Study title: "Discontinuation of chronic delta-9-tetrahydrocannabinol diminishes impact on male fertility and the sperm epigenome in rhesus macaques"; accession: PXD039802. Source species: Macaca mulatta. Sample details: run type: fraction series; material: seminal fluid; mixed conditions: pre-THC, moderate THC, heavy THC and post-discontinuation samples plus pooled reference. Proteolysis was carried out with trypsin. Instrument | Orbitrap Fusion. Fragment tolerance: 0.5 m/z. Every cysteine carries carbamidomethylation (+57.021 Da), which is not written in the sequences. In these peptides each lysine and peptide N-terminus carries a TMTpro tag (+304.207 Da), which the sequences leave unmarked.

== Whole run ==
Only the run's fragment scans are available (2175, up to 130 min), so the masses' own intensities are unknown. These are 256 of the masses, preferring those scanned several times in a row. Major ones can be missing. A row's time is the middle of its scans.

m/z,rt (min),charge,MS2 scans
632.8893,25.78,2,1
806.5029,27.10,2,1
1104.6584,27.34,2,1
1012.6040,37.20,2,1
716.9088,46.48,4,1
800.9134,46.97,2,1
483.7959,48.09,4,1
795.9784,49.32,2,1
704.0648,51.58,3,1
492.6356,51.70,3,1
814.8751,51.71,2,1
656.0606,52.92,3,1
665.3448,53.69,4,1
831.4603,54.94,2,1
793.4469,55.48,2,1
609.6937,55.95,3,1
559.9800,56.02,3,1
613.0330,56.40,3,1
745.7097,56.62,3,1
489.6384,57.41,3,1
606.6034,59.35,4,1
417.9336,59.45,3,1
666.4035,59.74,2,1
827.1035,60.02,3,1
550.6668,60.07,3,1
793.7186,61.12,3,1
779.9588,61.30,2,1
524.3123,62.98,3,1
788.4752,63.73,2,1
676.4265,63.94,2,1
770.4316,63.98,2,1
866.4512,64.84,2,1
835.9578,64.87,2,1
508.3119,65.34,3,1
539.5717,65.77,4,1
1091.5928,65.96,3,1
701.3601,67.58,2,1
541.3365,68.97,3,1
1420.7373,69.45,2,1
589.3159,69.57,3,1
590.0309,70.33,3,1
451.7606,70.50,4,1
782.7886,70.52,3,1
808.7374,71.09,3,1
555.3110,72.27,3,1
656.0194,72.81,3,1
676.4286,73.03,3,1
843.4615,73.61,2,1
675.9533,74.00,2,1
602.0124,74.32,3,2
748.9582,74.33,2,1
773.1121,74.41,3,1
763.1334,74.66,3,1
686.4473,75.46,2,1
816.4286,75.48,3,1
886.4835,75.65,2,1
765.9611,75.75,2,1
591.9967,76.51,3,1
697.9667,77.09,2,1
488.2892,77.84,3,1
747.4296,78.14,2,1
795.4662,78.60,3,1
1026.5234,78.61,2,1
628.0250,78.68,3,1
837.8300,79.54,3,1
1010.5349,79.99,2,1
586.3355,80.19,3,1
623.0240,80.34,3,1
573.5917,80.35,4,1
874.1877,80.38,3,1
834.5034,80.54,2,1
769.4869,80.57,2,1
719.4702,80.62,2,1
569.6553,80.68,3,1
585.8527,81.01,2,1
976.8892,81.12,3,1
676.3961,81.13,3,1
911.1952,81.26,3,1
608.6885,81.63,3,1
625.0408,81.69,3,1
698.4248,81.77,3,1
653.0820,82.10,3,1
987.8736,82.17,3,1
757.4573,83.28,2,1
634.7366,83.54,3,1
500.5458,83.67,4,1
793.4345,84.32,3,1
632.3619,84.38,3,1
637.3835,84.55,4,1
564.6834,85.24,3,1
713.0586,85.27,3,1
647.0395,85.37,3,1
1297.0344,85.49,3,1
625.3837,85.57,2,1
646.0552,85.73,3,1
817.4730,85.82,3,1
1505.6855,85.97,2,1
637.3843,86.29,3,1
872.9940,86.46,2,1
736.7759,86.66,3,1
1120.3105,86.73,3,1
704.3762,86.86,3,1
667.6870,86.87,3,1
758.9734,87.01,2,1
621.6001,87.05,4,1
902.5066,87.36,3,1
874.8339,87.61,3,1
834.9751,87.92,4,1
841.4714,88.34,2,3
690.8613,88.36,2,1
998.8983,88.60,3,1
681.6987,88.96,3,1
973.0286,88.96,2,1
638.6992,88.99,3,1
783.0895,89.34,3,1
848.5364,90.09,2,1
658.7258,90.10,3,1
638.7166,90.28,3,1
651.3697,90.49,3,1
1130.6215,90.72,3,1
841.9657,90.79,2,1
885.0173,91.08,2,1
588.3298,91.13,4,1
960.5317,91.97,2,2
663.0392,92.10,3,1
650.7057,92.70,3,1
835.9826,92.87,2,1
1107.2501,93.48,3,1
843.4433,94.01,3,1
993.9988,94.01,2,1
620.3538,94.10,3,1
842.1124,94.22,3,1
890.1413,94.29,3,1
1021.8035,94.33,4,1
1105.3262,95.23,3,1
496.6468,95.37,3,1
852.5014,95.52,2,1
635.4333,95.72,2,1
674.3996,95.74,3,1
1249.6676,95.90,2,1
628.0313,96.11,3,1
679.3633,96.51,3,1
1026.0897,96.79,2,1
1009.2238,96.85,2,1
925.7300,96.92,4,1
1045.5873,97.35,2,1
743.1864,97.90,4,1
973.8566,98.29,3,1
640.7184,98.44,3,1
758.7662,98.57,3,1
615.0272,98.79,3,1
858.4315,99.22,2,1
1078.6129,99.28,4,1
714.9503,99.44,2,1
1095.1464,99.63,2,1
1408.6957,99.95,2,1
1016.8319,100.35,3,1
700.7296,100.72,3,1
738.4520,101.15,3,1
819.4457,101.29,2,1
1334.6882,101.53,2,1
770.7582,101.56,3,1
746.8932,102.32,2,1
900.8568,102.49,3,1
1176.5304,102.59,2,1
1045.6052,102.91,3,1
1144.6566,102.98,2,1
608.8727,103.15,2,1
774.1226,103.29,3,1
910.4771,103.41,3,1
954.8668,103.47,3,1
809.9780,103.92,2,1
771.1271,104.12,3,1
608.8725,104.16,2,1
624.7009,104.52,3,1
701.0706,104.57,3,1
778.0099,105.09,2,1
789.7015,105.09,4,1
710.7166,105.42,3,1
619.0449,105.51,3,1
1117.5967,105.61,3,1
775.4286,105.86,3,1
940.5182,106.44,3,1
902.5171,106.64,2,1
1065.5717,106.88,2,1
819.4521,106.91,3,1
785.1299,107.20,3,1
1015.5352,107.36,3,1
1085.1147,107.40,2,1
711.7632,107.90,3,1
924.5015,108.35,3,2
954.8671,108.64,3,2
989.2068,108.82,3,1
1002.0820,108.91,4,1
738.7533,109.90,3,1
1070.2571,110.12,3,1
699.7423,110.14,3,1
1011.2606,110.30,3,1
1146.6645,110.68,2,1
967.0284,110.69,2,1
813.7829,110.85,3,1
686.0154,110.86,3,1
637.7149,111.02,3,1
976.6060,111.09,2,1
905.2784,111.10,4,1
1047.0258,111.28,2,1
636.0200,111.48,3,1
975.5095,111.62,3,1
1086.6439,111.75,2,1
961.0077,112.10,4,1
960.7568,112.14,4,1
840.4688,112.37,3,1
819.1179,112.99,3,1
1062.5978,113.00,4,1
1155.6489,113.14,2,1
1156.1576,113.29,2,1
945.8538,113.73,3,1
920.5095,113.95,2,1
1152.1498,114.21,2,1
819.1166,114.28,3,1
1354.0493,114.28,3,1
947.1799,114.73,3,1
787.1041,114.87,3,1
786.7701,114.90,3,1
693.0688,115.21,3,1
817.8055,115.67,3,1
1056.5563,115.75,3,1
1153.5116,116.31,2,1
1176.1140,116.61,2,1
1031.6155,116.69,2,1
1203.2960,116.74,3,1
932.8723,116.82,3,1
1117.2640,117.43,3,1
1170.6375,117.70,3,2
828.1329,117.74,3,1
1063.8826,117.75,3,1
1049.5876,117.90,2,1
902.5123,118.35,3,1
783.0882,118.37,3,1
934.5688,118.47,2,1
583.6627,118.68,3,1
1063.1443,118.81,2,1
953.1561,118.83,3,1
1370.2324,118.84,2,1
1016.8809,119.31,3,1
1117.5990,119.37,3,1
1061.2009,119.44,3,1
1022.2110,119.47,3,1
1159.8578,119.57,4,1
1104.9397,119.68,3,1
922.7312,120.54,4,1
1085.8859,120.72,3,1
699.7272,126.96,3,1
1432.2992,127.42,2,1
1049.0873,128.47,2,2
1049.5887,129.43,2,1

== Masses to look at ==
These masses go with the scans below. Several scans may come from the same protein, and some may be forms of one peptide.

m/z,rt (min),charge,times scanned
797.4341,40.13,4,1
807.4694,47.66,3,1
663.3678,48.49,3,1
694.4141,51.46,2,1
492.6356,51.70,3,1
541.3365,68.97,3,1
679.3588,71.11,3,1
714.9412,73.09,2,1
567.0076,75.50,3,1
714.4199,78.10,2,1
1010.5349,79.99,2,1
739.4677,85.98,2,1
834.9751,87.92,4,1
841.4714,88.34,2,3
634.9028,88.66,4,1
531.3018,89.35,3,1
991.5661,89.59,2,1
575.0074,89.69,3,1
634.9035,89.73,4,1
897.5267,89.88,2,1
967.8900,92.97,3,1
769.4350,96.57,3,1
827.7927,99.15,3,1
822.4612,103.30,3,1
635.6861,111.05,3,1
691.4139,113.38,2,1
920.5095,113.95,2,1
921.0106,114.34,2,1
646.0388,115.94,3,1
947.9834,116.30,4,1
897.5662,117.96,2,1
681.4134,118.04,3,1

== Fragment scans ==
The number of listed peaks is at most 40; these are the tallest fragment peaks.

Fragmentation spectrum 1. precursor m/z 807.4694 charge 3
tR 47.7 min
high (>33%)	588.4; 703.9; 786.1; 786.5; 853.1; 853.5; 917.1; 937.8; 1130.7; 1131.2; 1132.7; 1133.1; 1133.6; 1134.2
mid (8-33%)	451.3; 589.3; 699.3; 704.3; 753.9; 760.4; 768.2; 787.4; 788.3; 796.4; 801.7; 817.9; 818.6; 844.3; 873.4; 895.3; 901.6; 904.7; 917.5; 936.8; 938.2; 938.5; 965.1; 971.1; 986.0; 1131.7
What each peak is:
451.3 y1+
588.4 y2+
901.6 y5+
703.9 b6++
760.4 b7++
817.9 b8++
853.5 b9++
917.1 b10++
986.0 b11++
699.3 y3-NH3+
844.3 b9-H2O++
801.7 precursor-H2O+++
What it could be:
- KSQQYYLNAQHK [secure]
From: Semenogelin-2 (SEMG2, Q95196)

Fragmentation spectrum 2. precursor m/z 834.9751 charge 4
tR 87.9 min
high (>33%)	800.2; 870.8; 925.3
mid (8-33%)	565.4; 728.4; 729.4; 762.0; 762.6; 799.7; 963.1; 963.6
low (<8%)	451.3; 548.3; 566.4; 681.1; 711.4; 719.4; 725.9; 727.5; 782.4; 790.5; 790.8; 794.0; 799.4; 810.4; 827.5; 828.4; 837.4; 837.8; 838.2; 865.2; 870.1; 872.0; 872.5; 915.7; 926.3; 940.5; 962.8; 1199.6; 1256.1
What each peak is:
451.3 y1+
565.4 y2+
728.4 y3+
827.5 y4+
940.5 y5+
725.9 b7++
762.6 b14+++
800.2 b15+++
870.8 b17+++
963.1 b19+++
548.3 y2-NH3+
711.4 y3-NH3+
810.4 y4-NH3+
925.3 b18+++ or y18-H2O+++
566.4 y2+ iso1
729.4 y3+ iso1
828.4 y4+ iso1
What it could be:
- LQHGYKDIFTTQNELLVYNK [secure]
From: Semenogelin-2 (SEMG2, Q95196)

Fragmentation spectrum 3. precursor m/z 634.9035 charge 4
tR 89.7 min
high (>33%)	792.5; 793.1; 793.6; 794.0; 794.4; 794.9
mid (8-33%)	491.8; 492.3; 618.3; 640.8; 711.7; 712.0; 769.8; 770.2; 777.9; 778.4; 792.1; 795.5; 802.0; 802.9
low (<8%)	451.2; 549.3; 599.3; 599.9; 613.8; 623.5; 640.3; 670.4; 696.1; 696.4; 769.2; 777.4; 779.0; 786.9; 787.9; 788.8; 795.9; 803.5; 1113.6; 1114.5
What each peak is:
451.2 y1+
491.8 y3++
549.3 y4++
613.8 y5++
670.4 y6++
640.8 y8+++
618.3 b3+
599.3 b5++
777.9 b8++
711.7 b7-H2O++
What it could be:
- VVDKFLEDVKK [probable]
From: Alpha-1-antitrypsin (SERPINA1, F6U0C8)

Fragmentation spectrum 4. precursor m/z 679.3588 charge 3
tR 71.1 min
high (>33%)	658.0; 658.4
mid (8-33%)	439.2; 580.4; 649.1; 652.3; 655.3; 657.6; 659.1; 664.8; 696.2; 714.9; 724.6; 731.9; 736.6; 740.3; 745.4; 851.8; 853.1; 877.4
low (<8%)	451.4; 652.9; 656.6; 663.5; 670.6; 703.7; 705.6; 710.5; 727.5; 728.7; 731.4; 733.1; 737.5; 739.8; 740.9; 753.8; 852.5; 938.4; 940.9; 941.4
What each peak is:
451.4 y1+
580.4 y2+
740.3 y3+
877.4 y4+
439.2 y4++
649.1 b8++
What it could be:
- LGM[Oxidation]FNIYHCEK [probable]
From: Alpha-1-antitrypsin (SERPINA1, F6U0C8)

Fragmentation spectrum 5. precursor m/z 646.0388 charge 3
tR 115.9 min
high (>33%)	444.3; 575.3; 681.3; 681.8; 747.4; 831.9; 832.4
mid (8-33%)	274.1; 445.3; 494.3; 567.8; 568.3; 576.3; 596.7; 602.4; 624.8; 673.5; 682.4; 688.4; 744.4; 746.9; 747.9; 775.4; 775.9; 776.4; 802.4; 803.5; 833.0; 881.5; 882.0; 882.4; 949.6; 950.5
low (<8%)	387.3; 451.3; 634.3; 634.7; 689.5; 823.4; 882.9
What each peak is:
274.1 y2+
387.3 y3+
444.3 y4+
575.3 y5+
688.4 y6+
802.4 y7+
949.6 y8+
596.7 y10++
602.4 b3+
673.5 b4+
744.4 b5+
494.3 b7++
567.8 b8++
624.8 b9++
681.3 b10++
747.4 b11++
775.4 b12++
831.9 b13++
882.0 b14++
445.3 y4+ iso1
576.3 y5+ iso1
689.5 y6+ iso1
803.5 y7+ iso1
950.5 y8+ iso1
What it could be:
- LLAAADQFNIMGIVR [secure]
From: Kelch-like protein 10 (KLHL10, G7NIJ7)

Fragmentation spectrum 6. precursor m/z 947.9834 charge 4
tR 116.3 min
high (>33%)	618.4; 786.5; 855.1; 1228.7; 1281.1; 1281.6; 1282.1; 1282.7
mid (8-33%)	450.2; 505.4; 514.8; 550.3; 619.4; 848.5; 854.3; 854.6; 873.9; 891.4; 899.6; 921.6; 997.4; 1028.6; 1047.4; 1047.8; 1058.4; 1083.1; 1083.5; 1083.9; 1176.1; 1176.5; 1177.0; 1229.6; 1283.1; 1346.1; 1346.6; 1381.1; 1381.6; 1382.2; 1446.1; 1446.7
What each peak is:
873.9 y15++
997.4 y17++
1047.8 y18++
1083.1 y19++
1176.5 y20++
1281.6 y22++
854.6 y22+++
1346.1 y23++
1381.6 y24++
1446.1 y25++
505.4 b2+
618.4 b3+
786.5 b5+
899.6 b6+
450.2 b6++
1028.6 b7+
514.8 b7++
550.3 b8++
1228.7 b9+
848.5 b13++ or y22-H2O+++
619.4 b3+ iso1
1229.6 b9+ iso1
What it could be:
- SLLPALEAEPLWATVFGSQSHHEVTMSYPMR [probable]
From: N-sulfoglucosamine sulfohydrolase (SGSH, F7HHZ9)

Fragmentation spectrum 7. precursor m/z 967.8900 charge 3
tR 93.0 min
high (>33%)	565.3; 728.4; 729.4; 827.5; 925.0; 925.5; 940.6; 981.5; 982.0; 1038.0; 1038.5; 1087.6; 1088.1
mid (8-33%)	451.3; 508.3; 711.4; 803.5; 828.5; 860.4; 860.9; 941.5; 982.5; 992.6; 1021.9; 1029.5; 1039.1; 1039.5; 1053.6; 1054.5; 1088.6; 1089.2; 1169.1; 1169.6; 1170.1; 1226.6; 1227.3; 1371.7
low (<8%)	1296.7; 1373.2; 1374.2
Against scan 2, the neutral mass is about 435.22 Da lighter. Recurring here: that scan's y1+, y2+, y3+, y4+ and y5+. Shifted by that mass, divided by the ion's charge: scan 2's b7++ to 508.3 (b3++ here).
What each peak is:
451.3 y1+
565.3 y2+
728.4 y3+
827.5 y4+
940.6 y5+
1053.6 y6+
1296.7 y8+
508.3 b3++
803.5 b8++
860.9 b9++
925.0 b10++
981.5 b11++
1038.0 b12++
1087.6 b13++
1169.6 b14++
1226.6 b15++
711.4 y3-NH3+
992.6 y14-H2O++
1029.5 b12-NH3++ or b12-H2O++
729.4 y3+ iso1
828.5 y4+ iso1
941.5 y5+ iso1
1054.5 y6+ iso1
What it could be:
- YKDIFTTQNELLVYNK [secure]
From: Semenogelin-2 (SEMG2, Q95196)

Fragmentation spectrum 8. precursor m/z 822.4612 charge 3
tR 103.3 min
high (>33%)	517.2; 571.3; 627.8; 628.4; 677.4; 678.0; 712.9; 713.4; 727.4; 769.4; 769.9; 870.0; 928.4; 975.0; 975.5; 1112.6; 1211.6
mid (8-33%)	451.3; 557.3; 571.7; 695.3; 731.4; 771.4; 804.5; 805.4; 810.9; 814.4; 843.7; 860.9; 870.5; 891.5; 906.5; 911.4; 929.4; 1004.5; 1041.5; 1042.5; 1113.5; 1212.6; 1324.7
What each peak is:
517.2 y5+
727.4 y7+
814.4 y8+
928.4 y9+
1041.5 y10+
1112.6 y11+
1211.6 y12+
1324.7 y13+
731.4 y14++
695.3 b3+
891.5 b5+
1004.5 b6+
571.3 b7++
627.8 b8++
712.9 b10++
769.4 b11++
870.0 b13++
975.0 b15++
911.4 y9-NH3+
860.9 b13-H2O++
677.4 b9++ or b3-H2O+
929.4 y9+ iso1
1042.5 y10+ iso1
1113.5 y11+ iso1
1212.6 y12+ iso1
What it could be:
- DFQPVLHLVALNSPLPGGMR [secure]
From: Collagen type XVIII alpha 1 chain (COL18A1, F7GIS1)

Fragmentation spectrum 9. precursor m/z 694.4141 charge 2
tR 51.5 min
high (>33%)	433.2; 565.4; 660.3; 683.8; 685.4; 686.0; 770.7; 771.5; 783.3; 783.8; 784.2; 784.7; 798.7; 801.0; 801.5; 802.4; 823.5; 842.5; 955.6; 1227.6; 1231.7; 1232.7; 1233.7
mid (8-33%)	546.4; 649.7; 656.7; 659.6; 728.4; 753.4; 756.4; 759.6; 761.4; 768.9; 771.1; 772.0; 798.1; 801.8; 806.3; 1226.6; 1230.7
What each peak is:
565.4 y3+
728.4 y4+
842.5 y5+
955.6 y6+
433.2 b1+
546.4 b2+
660.3 b3+
823.5 b4+
806.3 b4-NH3+
685.4 precursor-H2O++
What it could be:
- QLNYGGK [probable]
From: Semenogelin-2 (SEMG2, Q95196)

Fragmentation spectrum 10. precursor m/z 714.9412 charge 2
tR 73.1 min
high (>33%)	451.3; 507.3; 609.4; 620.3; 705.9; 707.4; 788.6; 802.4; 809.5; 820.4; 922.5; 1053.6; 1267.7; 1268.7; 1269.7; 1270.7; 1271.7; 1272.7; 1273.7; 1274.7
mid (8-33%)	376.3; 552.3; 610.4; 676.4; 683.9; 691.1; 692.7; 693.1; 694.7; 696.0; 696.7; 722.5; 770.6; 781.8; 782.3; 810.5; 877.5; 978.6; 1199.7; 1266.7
What each peak is:
451.3 y1+
552.3 y2+
609.4 y3+
722.5 y4+
809.5 y5+
922.5 y6+
1053.6 y7+
376.3 b1+
507.3 b2+
620.3 b3+
707.4 b4+
820.4 b5+
877.5 b6+
978.6 b7+
802.4 b5-H2O+
705.9 precursor-H2O++
610.4 y3+ iso1
810.5 y5+ iso1
What it could be:
- AMLSLGTK [secure]
From: Alpha-1-antitrypsin (SERPINA1, F6U0C8)

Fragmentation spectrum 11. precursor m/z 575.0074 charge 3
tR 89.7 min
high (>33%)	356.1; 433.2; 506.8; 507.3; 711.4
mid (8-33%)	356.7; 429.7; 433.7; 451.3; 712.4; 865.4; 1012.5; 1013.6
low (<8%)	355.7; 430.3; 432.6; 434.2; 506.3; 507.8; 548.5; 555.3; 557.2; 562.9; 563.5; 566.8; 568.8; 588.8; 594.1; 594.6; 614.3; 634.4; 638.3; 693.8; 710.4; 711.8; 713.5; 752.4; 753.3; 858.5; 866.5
What each peak is:
451.3 y1+
614.3 y2+
711.4 y3+
356.1 y3++
858.5 y4+
429.7 y4++
638.3 b3+
752.4 b4+
865.4 b5+
433.2 b5++
1012.5 b6+
506.8 b6++
555.3 b7++
753.3 b4+ iso1
866.5 b5+ iso1
1013.6 b6+ iso1
What it could be:
- YVANIFPYK [secure]
From: inorganic diphosphatase (PPA2, F6PMS8)

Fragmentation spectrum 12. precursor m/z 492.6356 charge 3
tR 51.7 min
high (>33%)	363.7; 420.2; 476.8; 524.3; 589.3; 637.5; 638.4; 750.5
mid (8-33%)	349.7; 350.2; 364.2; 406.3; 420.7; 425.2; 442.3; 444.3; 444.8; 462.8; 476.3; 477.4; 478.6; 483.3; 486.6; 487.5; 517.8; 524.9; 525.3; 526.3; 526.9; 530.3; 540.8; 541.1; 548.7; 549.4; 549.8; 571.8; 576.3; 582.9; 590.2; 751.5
What each peak is:
425.2 y3+
524.3 y4+
637.5 y5+
750.5 y6+
444.3 y7++
442.3 b1+
589.3 b2+
363.7 b3++
420.2 b4++
476.8 b5++
526.3 b6++
582.9 b7++
590.2 b2+ iso1
638.4 y5+ iso1
751.5 y6+ iso1
What it could be:
- HFHLIVIHR [secure]
From: Semenogelin-2 (SEMG2, Q95196)

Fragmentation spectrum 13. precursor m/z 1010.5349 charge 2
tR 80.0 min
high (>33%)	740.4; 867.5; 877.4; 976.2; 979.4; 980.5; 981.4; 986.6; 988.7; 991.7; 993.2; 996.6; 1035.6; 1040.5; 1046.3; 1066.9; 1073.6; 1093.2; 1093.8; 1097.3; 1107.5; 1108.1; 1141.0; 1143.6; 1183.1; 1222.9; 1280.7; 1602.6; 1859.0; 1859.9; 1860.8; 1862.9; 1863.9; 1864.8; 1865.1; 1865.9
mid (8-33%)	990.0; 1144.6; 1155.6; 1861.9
What each peak is:
740.4 y3+
877.4 y4+
1040.5 y5+
1602.6 y10+
867.5 b5+
980.5 b6+
1143.6 b7+
1280.7 b8+
981.4 b6+ iso1
1144.6 b7+ iso1
What it could be:
- LGMFNIYHCEK [secure]
From: Alpha-1-antitrypsin (SERPINA1, F6U0C8)

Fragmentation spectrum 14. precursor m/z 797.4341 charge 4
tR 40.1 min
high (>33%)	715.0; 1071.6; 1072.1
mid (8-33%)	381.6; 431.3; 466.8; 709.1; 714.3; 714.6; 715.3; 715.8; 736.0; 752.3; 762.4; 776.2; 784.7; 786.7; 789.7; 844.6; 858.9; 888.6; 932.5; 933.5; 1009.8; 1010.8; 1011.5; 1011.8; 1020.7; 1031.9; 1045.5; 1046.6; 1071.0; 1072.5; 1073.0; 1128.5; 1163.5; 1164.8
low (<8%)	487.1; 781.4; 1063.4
What each peak is:
1071.6 y13++
715.0 y13+++
1128.5 y14++
1163.5 y15++
762.4 b4+
932.5 b6+
1045.5 b7+
1063.4 y13-NH3++
933.5 b6+ iso1
1046.6 b7+ iso1
What it could be:
- SQNQVAIPSQDQEHGHKENK [probable]
From: Semenogelin-2 (SEMG2, Q95196)

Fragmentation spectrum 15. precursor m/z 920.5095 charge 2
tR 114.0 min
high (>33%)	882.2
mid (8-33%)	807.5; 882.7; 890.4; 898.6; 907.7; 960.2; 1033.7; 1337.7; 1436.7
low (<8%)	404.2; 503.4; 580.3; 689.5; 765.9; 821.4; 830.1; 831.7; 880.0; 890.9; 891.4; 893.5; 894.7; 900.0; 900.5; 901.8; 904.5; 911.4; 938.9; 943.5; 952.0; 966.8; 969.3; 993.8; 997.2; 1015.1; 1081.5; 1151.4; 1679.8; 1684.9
What each peak is:
807.5 y7+
1337.7 y12+
1436.7 y13+
503.4 b2+
689.5 b3+
1033.7 b7+
904.5 y8-H2O+
900.5 b6-H2O+
890.4 a6+
911.4 precursor-H2O++
What it could be:
- VVWGTADIMIGFAR [probable]
From: Peptidase metallopeptidase domain-containing protein (EGK_05766, A0A8J8XUI8)

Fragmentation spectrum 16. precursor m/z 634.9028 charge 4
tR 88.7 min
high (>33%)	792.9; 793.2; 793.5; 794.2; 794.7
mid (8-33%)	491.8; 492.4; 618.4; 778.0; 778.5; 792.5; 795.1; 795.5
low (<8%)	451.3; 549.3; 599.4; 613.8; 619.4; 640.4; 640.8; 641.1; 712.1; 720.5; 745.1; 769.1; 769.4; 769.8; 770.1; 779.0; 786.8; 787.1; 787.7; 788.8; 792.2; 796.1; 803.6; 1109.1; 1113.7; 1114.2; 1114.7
Same precursor as scan 3. The peaks in common include that scan's b3+, b5++, b8++, y1+, y3++ and y5++.
What each peak is:
451.3 y1+
491.8 y3++
613.8 y5++
618.4 b3+
599.4 b5++
720.5 b7++
778.0 b8++
619.4 b3+ iso1
What it could be:
- VVDKFLEDVKK [probable]
From: Alpha-1-antitrypsin (SERPINA1, F6U0C8)

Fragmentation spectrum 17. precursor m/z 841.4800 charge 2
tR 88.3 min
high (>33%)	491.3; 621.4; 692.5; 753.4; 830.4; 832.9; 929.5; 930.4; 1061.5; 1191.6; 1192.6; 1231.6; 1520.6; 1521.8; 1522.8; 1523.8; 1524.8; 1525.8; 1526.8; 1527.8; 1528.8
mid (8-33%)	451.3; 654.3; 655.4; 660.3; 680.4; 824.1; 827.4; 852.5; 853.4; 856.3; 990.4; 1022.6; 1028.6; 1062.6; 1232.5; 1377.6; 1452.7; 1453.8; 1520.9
What each peak is:
451.3 y1+
621.4 y3+
692.5 y4+
680.4 b4+
827.4 b5+
990.4 b6+
1061.5 b7+
1231.6 b9+
832.9 precursor-H2O++
1062.6 b7+ iso1
1232.5 b9+ iso1
What it could be:
- GGFNFYAGLK [probable]
From: Amine oxidase (EGK_14339, G7MNG0)

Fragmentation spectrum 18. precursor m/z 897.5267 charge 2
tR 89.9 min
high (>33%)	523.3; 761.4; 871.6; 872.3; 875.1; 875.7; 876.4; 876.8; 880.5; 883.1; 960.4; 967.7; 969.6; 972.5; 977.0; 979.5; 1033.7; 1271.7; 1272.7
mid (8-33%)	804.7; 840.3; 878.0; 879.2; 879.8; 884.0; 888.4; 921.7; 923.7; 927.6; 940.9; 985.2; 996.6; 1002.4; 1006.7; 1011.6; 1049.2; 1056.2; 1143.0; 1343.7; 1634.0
What each peak is:
761.4 y3+
1002.4 y5+
1271.7 y8+
523.3 b2+
1033.7 b7+
1343.7 b9+
888.4 precursor-H2O++
1272.7 y8+ iso1
What it could be:
- AFPATQIYFK [probable]
From: Netrin receptor UNC5 (UNC5B, F6UDV7)

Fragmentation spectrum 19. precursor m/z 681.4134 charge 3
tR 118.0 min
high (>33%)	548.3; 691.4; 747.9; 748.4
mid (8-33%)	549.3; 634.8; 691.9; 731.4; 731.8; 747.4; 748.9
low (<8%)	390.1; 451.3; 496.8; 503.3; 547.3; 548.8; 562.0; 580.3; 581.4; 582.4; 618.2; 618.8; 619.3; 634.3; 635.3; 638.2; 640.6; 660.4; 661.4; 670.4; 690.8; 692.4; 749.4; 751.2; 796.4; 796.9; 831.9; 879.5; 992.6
What each peak is:
451.3 y1+
548.3 y2+
661.4 y3+
582.4 y7++
879.5 b5+
992.6 b6+
496.8 b6++
634.8 b8++
691.4 b9++
747.9 b10++
503.3 b2-NH3+
What it could be:
- NTVFLIEM[Oxidation]LLPK [secure]
From: Amine oxidase (EGK_14339, G7MNG0)

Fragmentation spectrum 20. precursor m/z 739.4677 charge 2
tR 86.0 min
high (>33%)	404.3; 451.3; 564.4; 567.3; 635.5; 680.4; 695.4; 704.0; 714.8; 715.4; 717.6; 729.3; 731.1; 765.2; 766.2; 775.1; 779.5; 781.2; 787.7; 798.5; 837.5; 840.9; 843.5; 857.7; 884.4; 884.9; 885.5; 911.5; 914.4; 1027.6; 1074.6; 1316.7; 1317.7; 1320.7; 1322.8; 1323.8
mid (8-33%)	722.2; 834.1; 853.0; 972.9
What each peak is:
451.3 y1+
564.4 y2+
635.5 y3+
798.5 y4+
911.5 y5+
1074.6 y6+
404.3 b1+
567.3 b2+
680.4 b3+
843.5 b4+
914.4 b5+
1027.6 b6+
What it could be:
- VYIYALK [secure]
From: Exostosin-2 (EXT2, A0A5F8AQY0)

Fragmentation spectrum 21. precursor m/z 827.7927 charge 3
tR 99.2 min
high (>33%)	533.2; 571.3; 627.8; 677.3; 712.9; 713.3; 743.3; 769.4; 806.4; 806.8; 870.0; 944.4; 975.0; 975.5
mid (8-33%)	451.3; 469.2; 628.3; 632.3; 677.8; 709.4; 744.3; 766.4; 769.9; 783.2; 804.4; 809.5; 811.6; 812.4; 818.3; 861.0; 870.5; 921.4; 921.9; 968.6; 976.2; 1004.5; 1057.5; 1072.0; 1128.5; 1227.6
Compared with scan 8, this peptide measures about 15.99 Da heavier. The peaks in common include scan 8's b6+, b7++, b8++, b10++, b11++, b13++ and b15++. Shifted by that mass: that scan's y5+ to 533.2, y7+ to 743.3, y9+ to 944.4, y10+ to 1057.5, y11+ to 1128.5.
What each peak is:
533.2 y5+
743.3 y7+
944.4 y9+
1057.5 y10+
1128.5 y11+
1227.6 y12+
1004.5 b6+
571.3 b7++
627.8 b8++
677.8 b9++
712.9 b10++
769.4 b11++
870.0 b13++
975.0 b15++
812.4 y8-H2O+
861.0 b13-H2O++
1072.0 b18-NH3++ or b18-H2O++
744.3 y7+ iso1
What it could be:
- DFQPVLHLVALNSPLPGGM[Oxidation]R [probable]
From: Collagen type XVIII alpha 1 chain (COL18A1, F7GIS1)

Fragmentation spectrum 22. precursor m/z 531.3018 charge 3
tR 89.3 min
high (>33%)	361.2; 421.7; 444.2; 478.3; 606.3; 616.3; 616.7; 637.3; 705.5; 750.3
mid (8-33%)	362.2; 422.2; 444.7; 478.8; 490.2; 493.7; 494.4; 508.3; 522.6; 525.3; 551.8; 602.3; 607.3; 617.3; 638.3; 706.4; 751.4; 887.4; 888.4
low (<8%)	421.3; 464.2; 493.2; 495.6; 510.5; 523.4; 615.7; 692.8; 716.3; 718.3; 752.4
What each peak is:
361.2 y2+
490.2 y3+
637.3 y4+
750.3 y5+
887.4 y6+
444.2 y6++
493.7 y7++
493.2 b2+
606.3 b3+
705.5 b4+
421.7 b5++
478.3 b6++
551.8 b7++
616.3 b8++
525.3 precursor-H2O+++
362.2 y2+ iso1
607.3 b3+ iso1
638.3 y4+ iso1
706.4 b4+ iso1
751.4 y5+ iso1
888.4 y6+ iso1
What it could be:
- TSIVHLFEWR [secure]
From: Alpha-amylase (AMY2B, H9EX43)

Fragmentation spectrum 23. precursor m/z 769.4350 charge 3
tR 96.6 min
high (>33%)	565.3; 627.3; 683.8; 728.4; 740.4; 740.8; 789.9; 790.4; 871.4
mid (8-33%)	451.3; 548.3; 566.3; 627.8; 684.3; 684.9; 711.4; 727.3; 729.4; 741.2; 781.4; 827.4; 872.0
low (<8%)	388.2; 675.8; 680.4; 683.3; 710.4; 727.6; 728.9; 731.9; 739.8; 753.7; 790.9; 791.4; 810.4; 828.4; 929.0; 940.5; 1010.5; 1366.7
Against scan 7, the neutral mass is about 595.37 Da lighter. Recurring here: scan 7's y1+, y2+, y3+, y4+ and y5+. Moved by the same mass, divided by the ion's charge: scan 7's b10++ to 627.3 (b8++ here), b11++ to 683.8 (b9++ here), b12++ to 740.4 (b10++ here), b13++ to 789.9 (b11++ here), b15++ to 929.0 (b13++ here).
What each peak is:
451.3 y1+
565.3 y2+
728.4 y3+
827.4 y4+
940.5 y5+
680.4 b3+
781.4 b4+
1010.5 b6+
627.3 b8++
1366.7 b9+
683.8 b9++
740.4 b10++
789.9 b11++
871.4 b12++
929.0 b13++
548.3 y2-NH3+
710.4 y3-H2O+
711.4 y3-NH3+
810.4 y4-NH3+
566.3 y2+ iso1
828.4 y4+ iso1
What it could be:
- DIFTTQNELLVYNK [secure]
From: Semenogelin-2 (SEMG2, Q95196)

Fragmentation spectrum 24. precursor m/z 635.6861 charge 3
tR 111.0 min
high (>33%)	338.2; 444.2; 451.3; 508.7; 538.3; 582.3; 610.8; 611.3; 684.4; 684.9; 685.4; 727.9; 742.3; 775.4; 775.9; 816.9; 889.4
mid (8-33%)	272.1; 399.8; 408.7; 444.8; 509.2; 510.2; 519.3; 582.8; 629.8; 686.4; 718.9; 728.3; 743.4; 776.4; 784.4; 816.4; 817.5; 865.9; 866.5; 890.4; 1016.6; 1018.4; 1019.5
What each peak is:
338.2 y2+
451.3 y3+
538.3 y4+
685.4 y5+
742.3 y6+
889.4 y7+
1018.4 y8+
519.3 b2+
816.4 b5+
408.7 b5++
1016.6 b7+
508.7 b7++
582.3 b8++
610.8 b9++
684.4 b10++
727.9 b11++
784.4 b12++
865.9 b13++
718.9 b11-H2O++
775.4 b12-H2O++
629.8 precursor-H2O+++
686.4 y5+ iso1
743.4 y6+ iso1
890.4 y7+ iso1
1019.5 y8+ iso1
What it could be:
- ITPSLAEFGFSLYR [secure]
From: Alpha-1-antitrypsin (SERPINA1, F6U0C8)

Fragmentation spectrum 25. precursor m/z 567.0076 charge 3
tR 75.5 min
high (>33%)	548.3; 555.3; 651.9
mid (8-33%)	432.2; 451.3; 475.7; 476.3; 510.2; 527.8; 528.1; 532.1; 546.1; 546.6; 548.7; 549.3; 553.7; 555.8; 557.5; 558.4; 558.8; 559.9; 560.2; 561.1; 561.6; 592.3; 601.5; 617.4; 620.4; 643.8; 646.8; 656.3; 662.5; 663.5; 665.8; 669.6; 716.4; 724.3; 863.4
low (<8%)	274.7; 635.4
What each peak is:
451.3 y1+
548.3 y2+
274.7 y2++
662.5 y3+
528.1 y7++
592.3 y9++
716.4 b5+
863.4 b6+
432.2 b6++
475.7 b7++
561.1 precursor-H2O+++
What it could be:
- VLGAAFSSNPK [secure]
From: Nucleotide exchange factor SIL1 (SIL1, A0A1D5Q250)

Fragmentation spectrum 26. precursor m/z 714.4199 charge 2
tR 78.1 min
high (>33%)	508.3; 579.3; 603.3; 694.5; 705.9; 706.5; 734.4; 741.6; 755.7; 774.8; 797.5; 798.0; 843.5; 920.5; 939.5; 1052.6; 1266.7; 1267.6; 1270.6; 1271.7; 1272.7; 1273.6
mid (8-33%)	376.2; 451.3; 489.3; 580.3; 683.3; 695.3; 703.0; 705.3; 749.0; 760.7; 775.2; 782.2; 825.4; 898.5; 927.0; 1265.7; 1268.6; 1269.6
What each peak is:
451.3 y1+
508.3 y2+
694.5 y3+
825.4 y4+
939.5 y5+
1052.6 y6+
376.2 b1+
489.3 b2+
603.3 b3+
734.4 b4+
920.5 b5+
705.3 precursor-H2O++
695.3 y3+ iso1
What it could be:
- ALNMWGK [secure]
From: Peptidase metallopeptidase domain-containing protein (EGK_05766, A0A8J8XUI8)

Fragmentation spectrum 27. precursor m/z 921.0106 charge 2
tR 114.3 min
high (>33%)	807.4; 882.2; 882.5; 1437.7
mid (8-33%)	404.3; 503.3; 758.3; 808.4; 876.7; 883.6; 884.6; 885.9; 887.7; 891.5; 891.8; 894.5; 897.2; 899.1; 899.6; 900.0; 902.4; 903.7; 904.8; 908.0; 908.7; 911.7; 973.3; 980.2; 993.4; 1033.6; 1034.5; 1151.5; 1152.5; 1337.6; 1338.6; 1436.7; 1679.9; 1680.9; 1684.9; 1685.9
What each peak is:
807.4 y7+
993.4 y9+
1151.5 y11+
1337.6 y12+
1436.7 y13+
503.3 b2+
1033.6 b7+
404.3 b1+ or y7++
911.7 precursor-H2O++
1034.5 b7+ iso1
1152.5 y11+ iso1
1338.6 y12+ iso1
What it could be:
- VVWGTADIMIGFAR with an M+1 precursor [favoured]
From: Peptidase metallopeptidase domain-containing protein (EGK_05766, A0A8J8XUI8), if the peptide is right

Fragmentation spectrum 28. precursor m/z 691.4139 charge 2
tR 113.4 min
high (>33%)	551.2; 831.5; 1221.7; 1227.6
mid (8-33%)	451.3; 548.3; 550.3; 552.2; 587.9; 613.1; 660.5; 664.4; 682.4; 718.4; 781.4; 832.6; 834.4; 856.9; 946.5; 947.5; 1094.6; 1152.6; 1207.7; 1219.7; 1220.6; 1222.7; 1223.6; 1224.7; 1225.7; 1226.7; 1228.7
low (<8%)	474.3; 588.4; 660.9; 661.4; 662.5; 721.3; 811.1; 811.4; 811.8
What each peak is:
548.3 y4+
718.4 y6+
831.5 y7+
946.5 y8+
551.2 b2+
664.4 b3+
721.3 b4+
834.4 b5+
947.5 b6+
1094.6 b7+
1207.7 b8+
682.4 precursor-H2O++
552.2 b2+ iso1
832.6 y7+ iso1
What it could be:
- MDLGLLFLR [secure]
From: Semaphorin 3E (SEMA3E, F6VAS8)

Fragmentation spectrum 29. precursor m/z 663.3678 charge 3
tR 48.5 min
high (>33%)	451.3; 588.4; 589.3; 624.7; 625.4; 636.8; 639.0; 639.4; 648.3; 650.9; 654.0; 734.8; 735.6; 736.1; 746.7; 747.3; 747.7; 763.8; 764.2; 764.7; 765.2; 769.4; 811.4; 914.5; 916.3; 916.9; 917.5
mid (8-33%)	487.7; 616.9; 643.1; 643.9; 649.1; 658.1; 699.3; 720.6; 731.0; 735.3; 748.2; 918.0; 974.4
Relative to scan 1, the neutral mass is about 432.30 Da lighter. The peaks in common include that scan's y2+. Moved by the same mass, divided by the ion's charge: that scan's b6++ to 487.7 (b5++ here), b9++ to 636.8 (b8++ here).
What each peak is:
588.4 y2+
734.8 y9++
648.3 b3+
811.4 b4+
974.4 b5+
487.7 b5++
636.8 b8++
699.3 y3-NH3+
451.3 y1+ or y5++
769.4 b10++ or y4-H2O+
649.1 b3+ iso1
What it could be:
- SQQYYLNAQHK [secure]
From: Semenogelin-2 (SEMG2, Q95196)

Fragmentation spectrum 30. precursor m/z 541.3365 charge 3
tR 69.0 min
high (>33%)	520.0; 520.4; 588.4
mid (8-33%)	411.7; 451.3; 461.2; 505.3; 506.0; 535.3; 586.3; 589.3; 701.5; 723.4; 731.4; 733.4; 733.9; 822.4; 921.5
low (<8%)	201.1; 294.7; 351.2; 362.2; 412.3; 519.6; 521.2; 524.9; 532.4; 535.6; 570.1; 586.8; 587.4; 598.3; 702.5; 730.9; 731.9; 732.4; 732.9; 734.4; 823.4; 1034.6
What each peak is:
451.3 y1+
588.4 y2+
294.7 y2++
701.5 y3+
351.2 y3++
723.4 b4+
362.2 b4++
822.4 b5+
411.7 b5++
921.5 b6+
461.2 b6++
1034.6 b7+
586.3 b8++
535.3 precursor-H2O+++
589.3 y2+ iso1
702.5 y3+ iso1
823.4 b5+ iso1
What it could be:
- TIGM[Oxidation]VVIHK [secure]
From: N(4)-(Beta-N-acetylglucosaminyl)-L-asparaginase (AGA, H9EXP4)

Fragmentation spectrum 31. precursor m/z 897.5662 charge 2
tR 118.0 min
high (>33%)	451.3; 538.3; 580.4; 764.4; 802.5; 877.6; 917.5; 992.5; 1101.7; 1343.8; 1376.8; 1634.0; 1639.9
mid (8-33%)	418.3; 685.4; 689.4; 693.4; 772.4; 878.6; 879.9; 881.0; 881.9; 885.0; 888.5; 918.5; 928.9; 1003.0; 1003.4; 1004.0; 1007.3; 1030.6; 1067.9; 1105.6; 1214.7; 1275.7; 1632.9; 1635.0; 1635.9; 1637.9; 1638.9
What each peak is:
451.3 y1+
580.4 y2+
693.4 y3+
764.4 y4+
877.6 y5+
992.5 y6+
1105.6 y7+
1275.7 y9+
1376.8 y10+
418.3 b1+
689.4 b4+
802.5 b5+
917.5 b6+
1030.6 b7+
1101.7 b8+
1214.7 b9+
1343.8 b10+
888.5 precursor-H2O++
878.6 y5+ iso1
918.5 b6+ iso1
What it could be:
- LTGLLDLALEK [secure]
From: Alpha-amylase (AMY2B, H9EX43)

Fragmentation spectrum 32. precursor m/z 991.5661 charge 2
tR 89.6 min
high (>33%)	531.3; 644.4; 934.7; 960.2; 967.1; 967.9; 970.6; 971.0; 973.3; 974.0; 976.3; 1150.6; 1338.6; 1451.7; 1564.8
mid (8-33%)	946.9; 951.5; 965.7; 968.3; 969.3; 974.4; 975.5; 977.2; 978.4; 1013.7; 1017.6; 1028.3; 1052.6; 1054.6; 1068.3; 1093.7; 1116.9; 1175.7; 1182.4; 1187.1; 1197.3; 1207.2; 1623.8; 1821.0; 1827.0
What each peak is:
1017.6 y10+
1175.7 y12+
1338.6 y13+
1451.7 y14+
1564.8 y15+
531.3 b2+
644.4 b3+
965.7 b6+
1052.6 b7+
1623.8 b13+
What it could be:
- LLIYSASSLQSGVPSR [probable]
From: IGKV1-46*01 (IGKV1-46, A0AA48P8M3)

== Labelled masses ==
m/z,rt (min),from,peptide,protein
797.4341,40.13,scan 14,SQNQVAIPSQDQEHGHKENK,SEMG2
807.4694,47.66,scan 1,KSQQYYLNAQHK,SEMG2
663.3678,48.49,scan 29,SQQYYLNAQHK,SEMG2
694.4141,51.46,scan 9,QLNYGGK,SEMG2
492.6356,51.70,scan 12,HFHLIVIHR,SEMG2
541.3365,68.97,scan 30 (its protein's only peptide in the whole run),TIGM[Oxidation]VVIHK,AGA (rests on one peptide)
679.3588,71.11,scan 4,LGM[Oxidation]FNIYHCEK,SERPINA1
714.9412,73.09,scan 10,AMLSLGTK,SERPINA1
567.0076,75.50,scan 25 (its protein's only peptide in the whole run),VLGAAFSSNPK,SIL1 (rests on one peptide)
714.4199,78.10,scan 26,ALNMWGK,Peptidase metallopeptidase domain-containing protein (A0A8J8XUI8)
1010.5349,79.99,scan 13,LGMFNIYHCEK,SERPINA1
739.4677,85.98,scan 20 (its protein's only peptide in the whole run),VYIYALK,EXT2 (rests on one peptide)
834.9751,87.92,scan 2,LQHGYKDIFTTQNELLVYNK,SEMG2
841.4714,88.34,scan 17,GGFNFYAGLK,Amine oxidase (G7MNG0)
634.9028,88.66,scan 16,VVDKFLEDVKK,SERPINA1
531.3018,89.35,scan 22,TSIVHLFEWR,AMY2B
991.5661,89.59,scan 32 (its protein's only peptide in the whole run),LLIYSASSLQSGVPSR,IGKV1-46 (rests on one peptide)
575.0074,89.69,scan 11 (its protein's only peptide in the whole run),YVANIFPYK,PPA2 (rests on one peptide)
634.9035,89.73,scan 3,VVDKFLEDVKK,SERPINA1
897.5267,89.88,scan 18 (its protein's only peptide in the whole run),AFPATQIYFK,UNC5B (rests on one peptide)
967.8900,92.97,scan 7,YKDIFTTQNELLVYNK,SEMG2
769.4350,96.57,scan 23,DIFTTQNELLVYNK,SEMG2
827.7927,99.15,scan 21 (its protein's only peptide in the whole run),DFQPVLHLVALNSPLPGGM[Oxidation]R,COL18A1 (rests on one peptide)
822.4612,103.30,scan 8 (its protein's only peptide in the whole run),DFQPVLHLVALNSPLPGGMR,COL18A1 (rests on one peptide)
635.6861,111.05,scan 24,ITPSLAEFGFSLYR,SERPINA1
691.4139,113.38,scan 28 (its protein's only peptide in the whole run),MDLGLLFLR,SEMA3E (rests on one peptide)
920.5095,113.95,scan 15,VVWGTADIMIGFAR,Peptidase metallopeptidase domain-containing protein (A0A8J8XUI8)
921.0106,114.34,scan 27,VVWGTADIMIGFAR with an M+1 precursor (uncertain),"Peptidase metallopeptidase domain-containing protein (A0A8J8XUI8), if the peptide is right"
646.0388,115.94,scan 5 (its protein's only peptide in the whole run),LLAAADQFNIMGIVR,KLHL10 (rests on one peptide)
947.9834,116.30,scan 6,SLLPALEAEPLWATVFGSQSHHEVTMSYPMR,SGSH
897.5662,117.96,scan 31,LTGLLDLALEK,AMY2B
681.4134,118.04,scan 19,NTVFLIEM[Oxidation]LLPK,Amine oxidase (G7MNG0)

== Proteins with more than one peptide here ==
- Scans 1, 2, 7, 9, 12, 14, 23 and 29: 8 peptides of Semenogelin-2 (SEMG2, Q95196). These scans cover residues 81-92, 122-130, 250-269, 510-529 and 601-607 of its 706 residues.
- Scans 3, 4, 10, 13, 16 and 24: 4 peptides of Alpha-1-antitrypsin (SERPINA1, F6U0C8). These scans cover residues 90-103, 126-133, 190-200 and 288-298 of its 458 residues.
- Scans 15 and 26: 2 peptides of Peptidase metallopeptidase domain-containing protein (EGK_05766, A0A8J8XUI8). These scans cover residues 135-141 and 150-163 of its 270 residues. Scan 27 may belong here too.
- Scans 17 and 19: 2 peptides of Amine oxidase (EGK_14339, G7MNG0). These scans cover residues 71-82 and 441-450 of its 755 residues.
- Scans 22 and 31: 2 peptides of Alpha-amylase (AMY2B, H9EX43). These scans cover residues 26-35 and 177-187 of its 511 residues.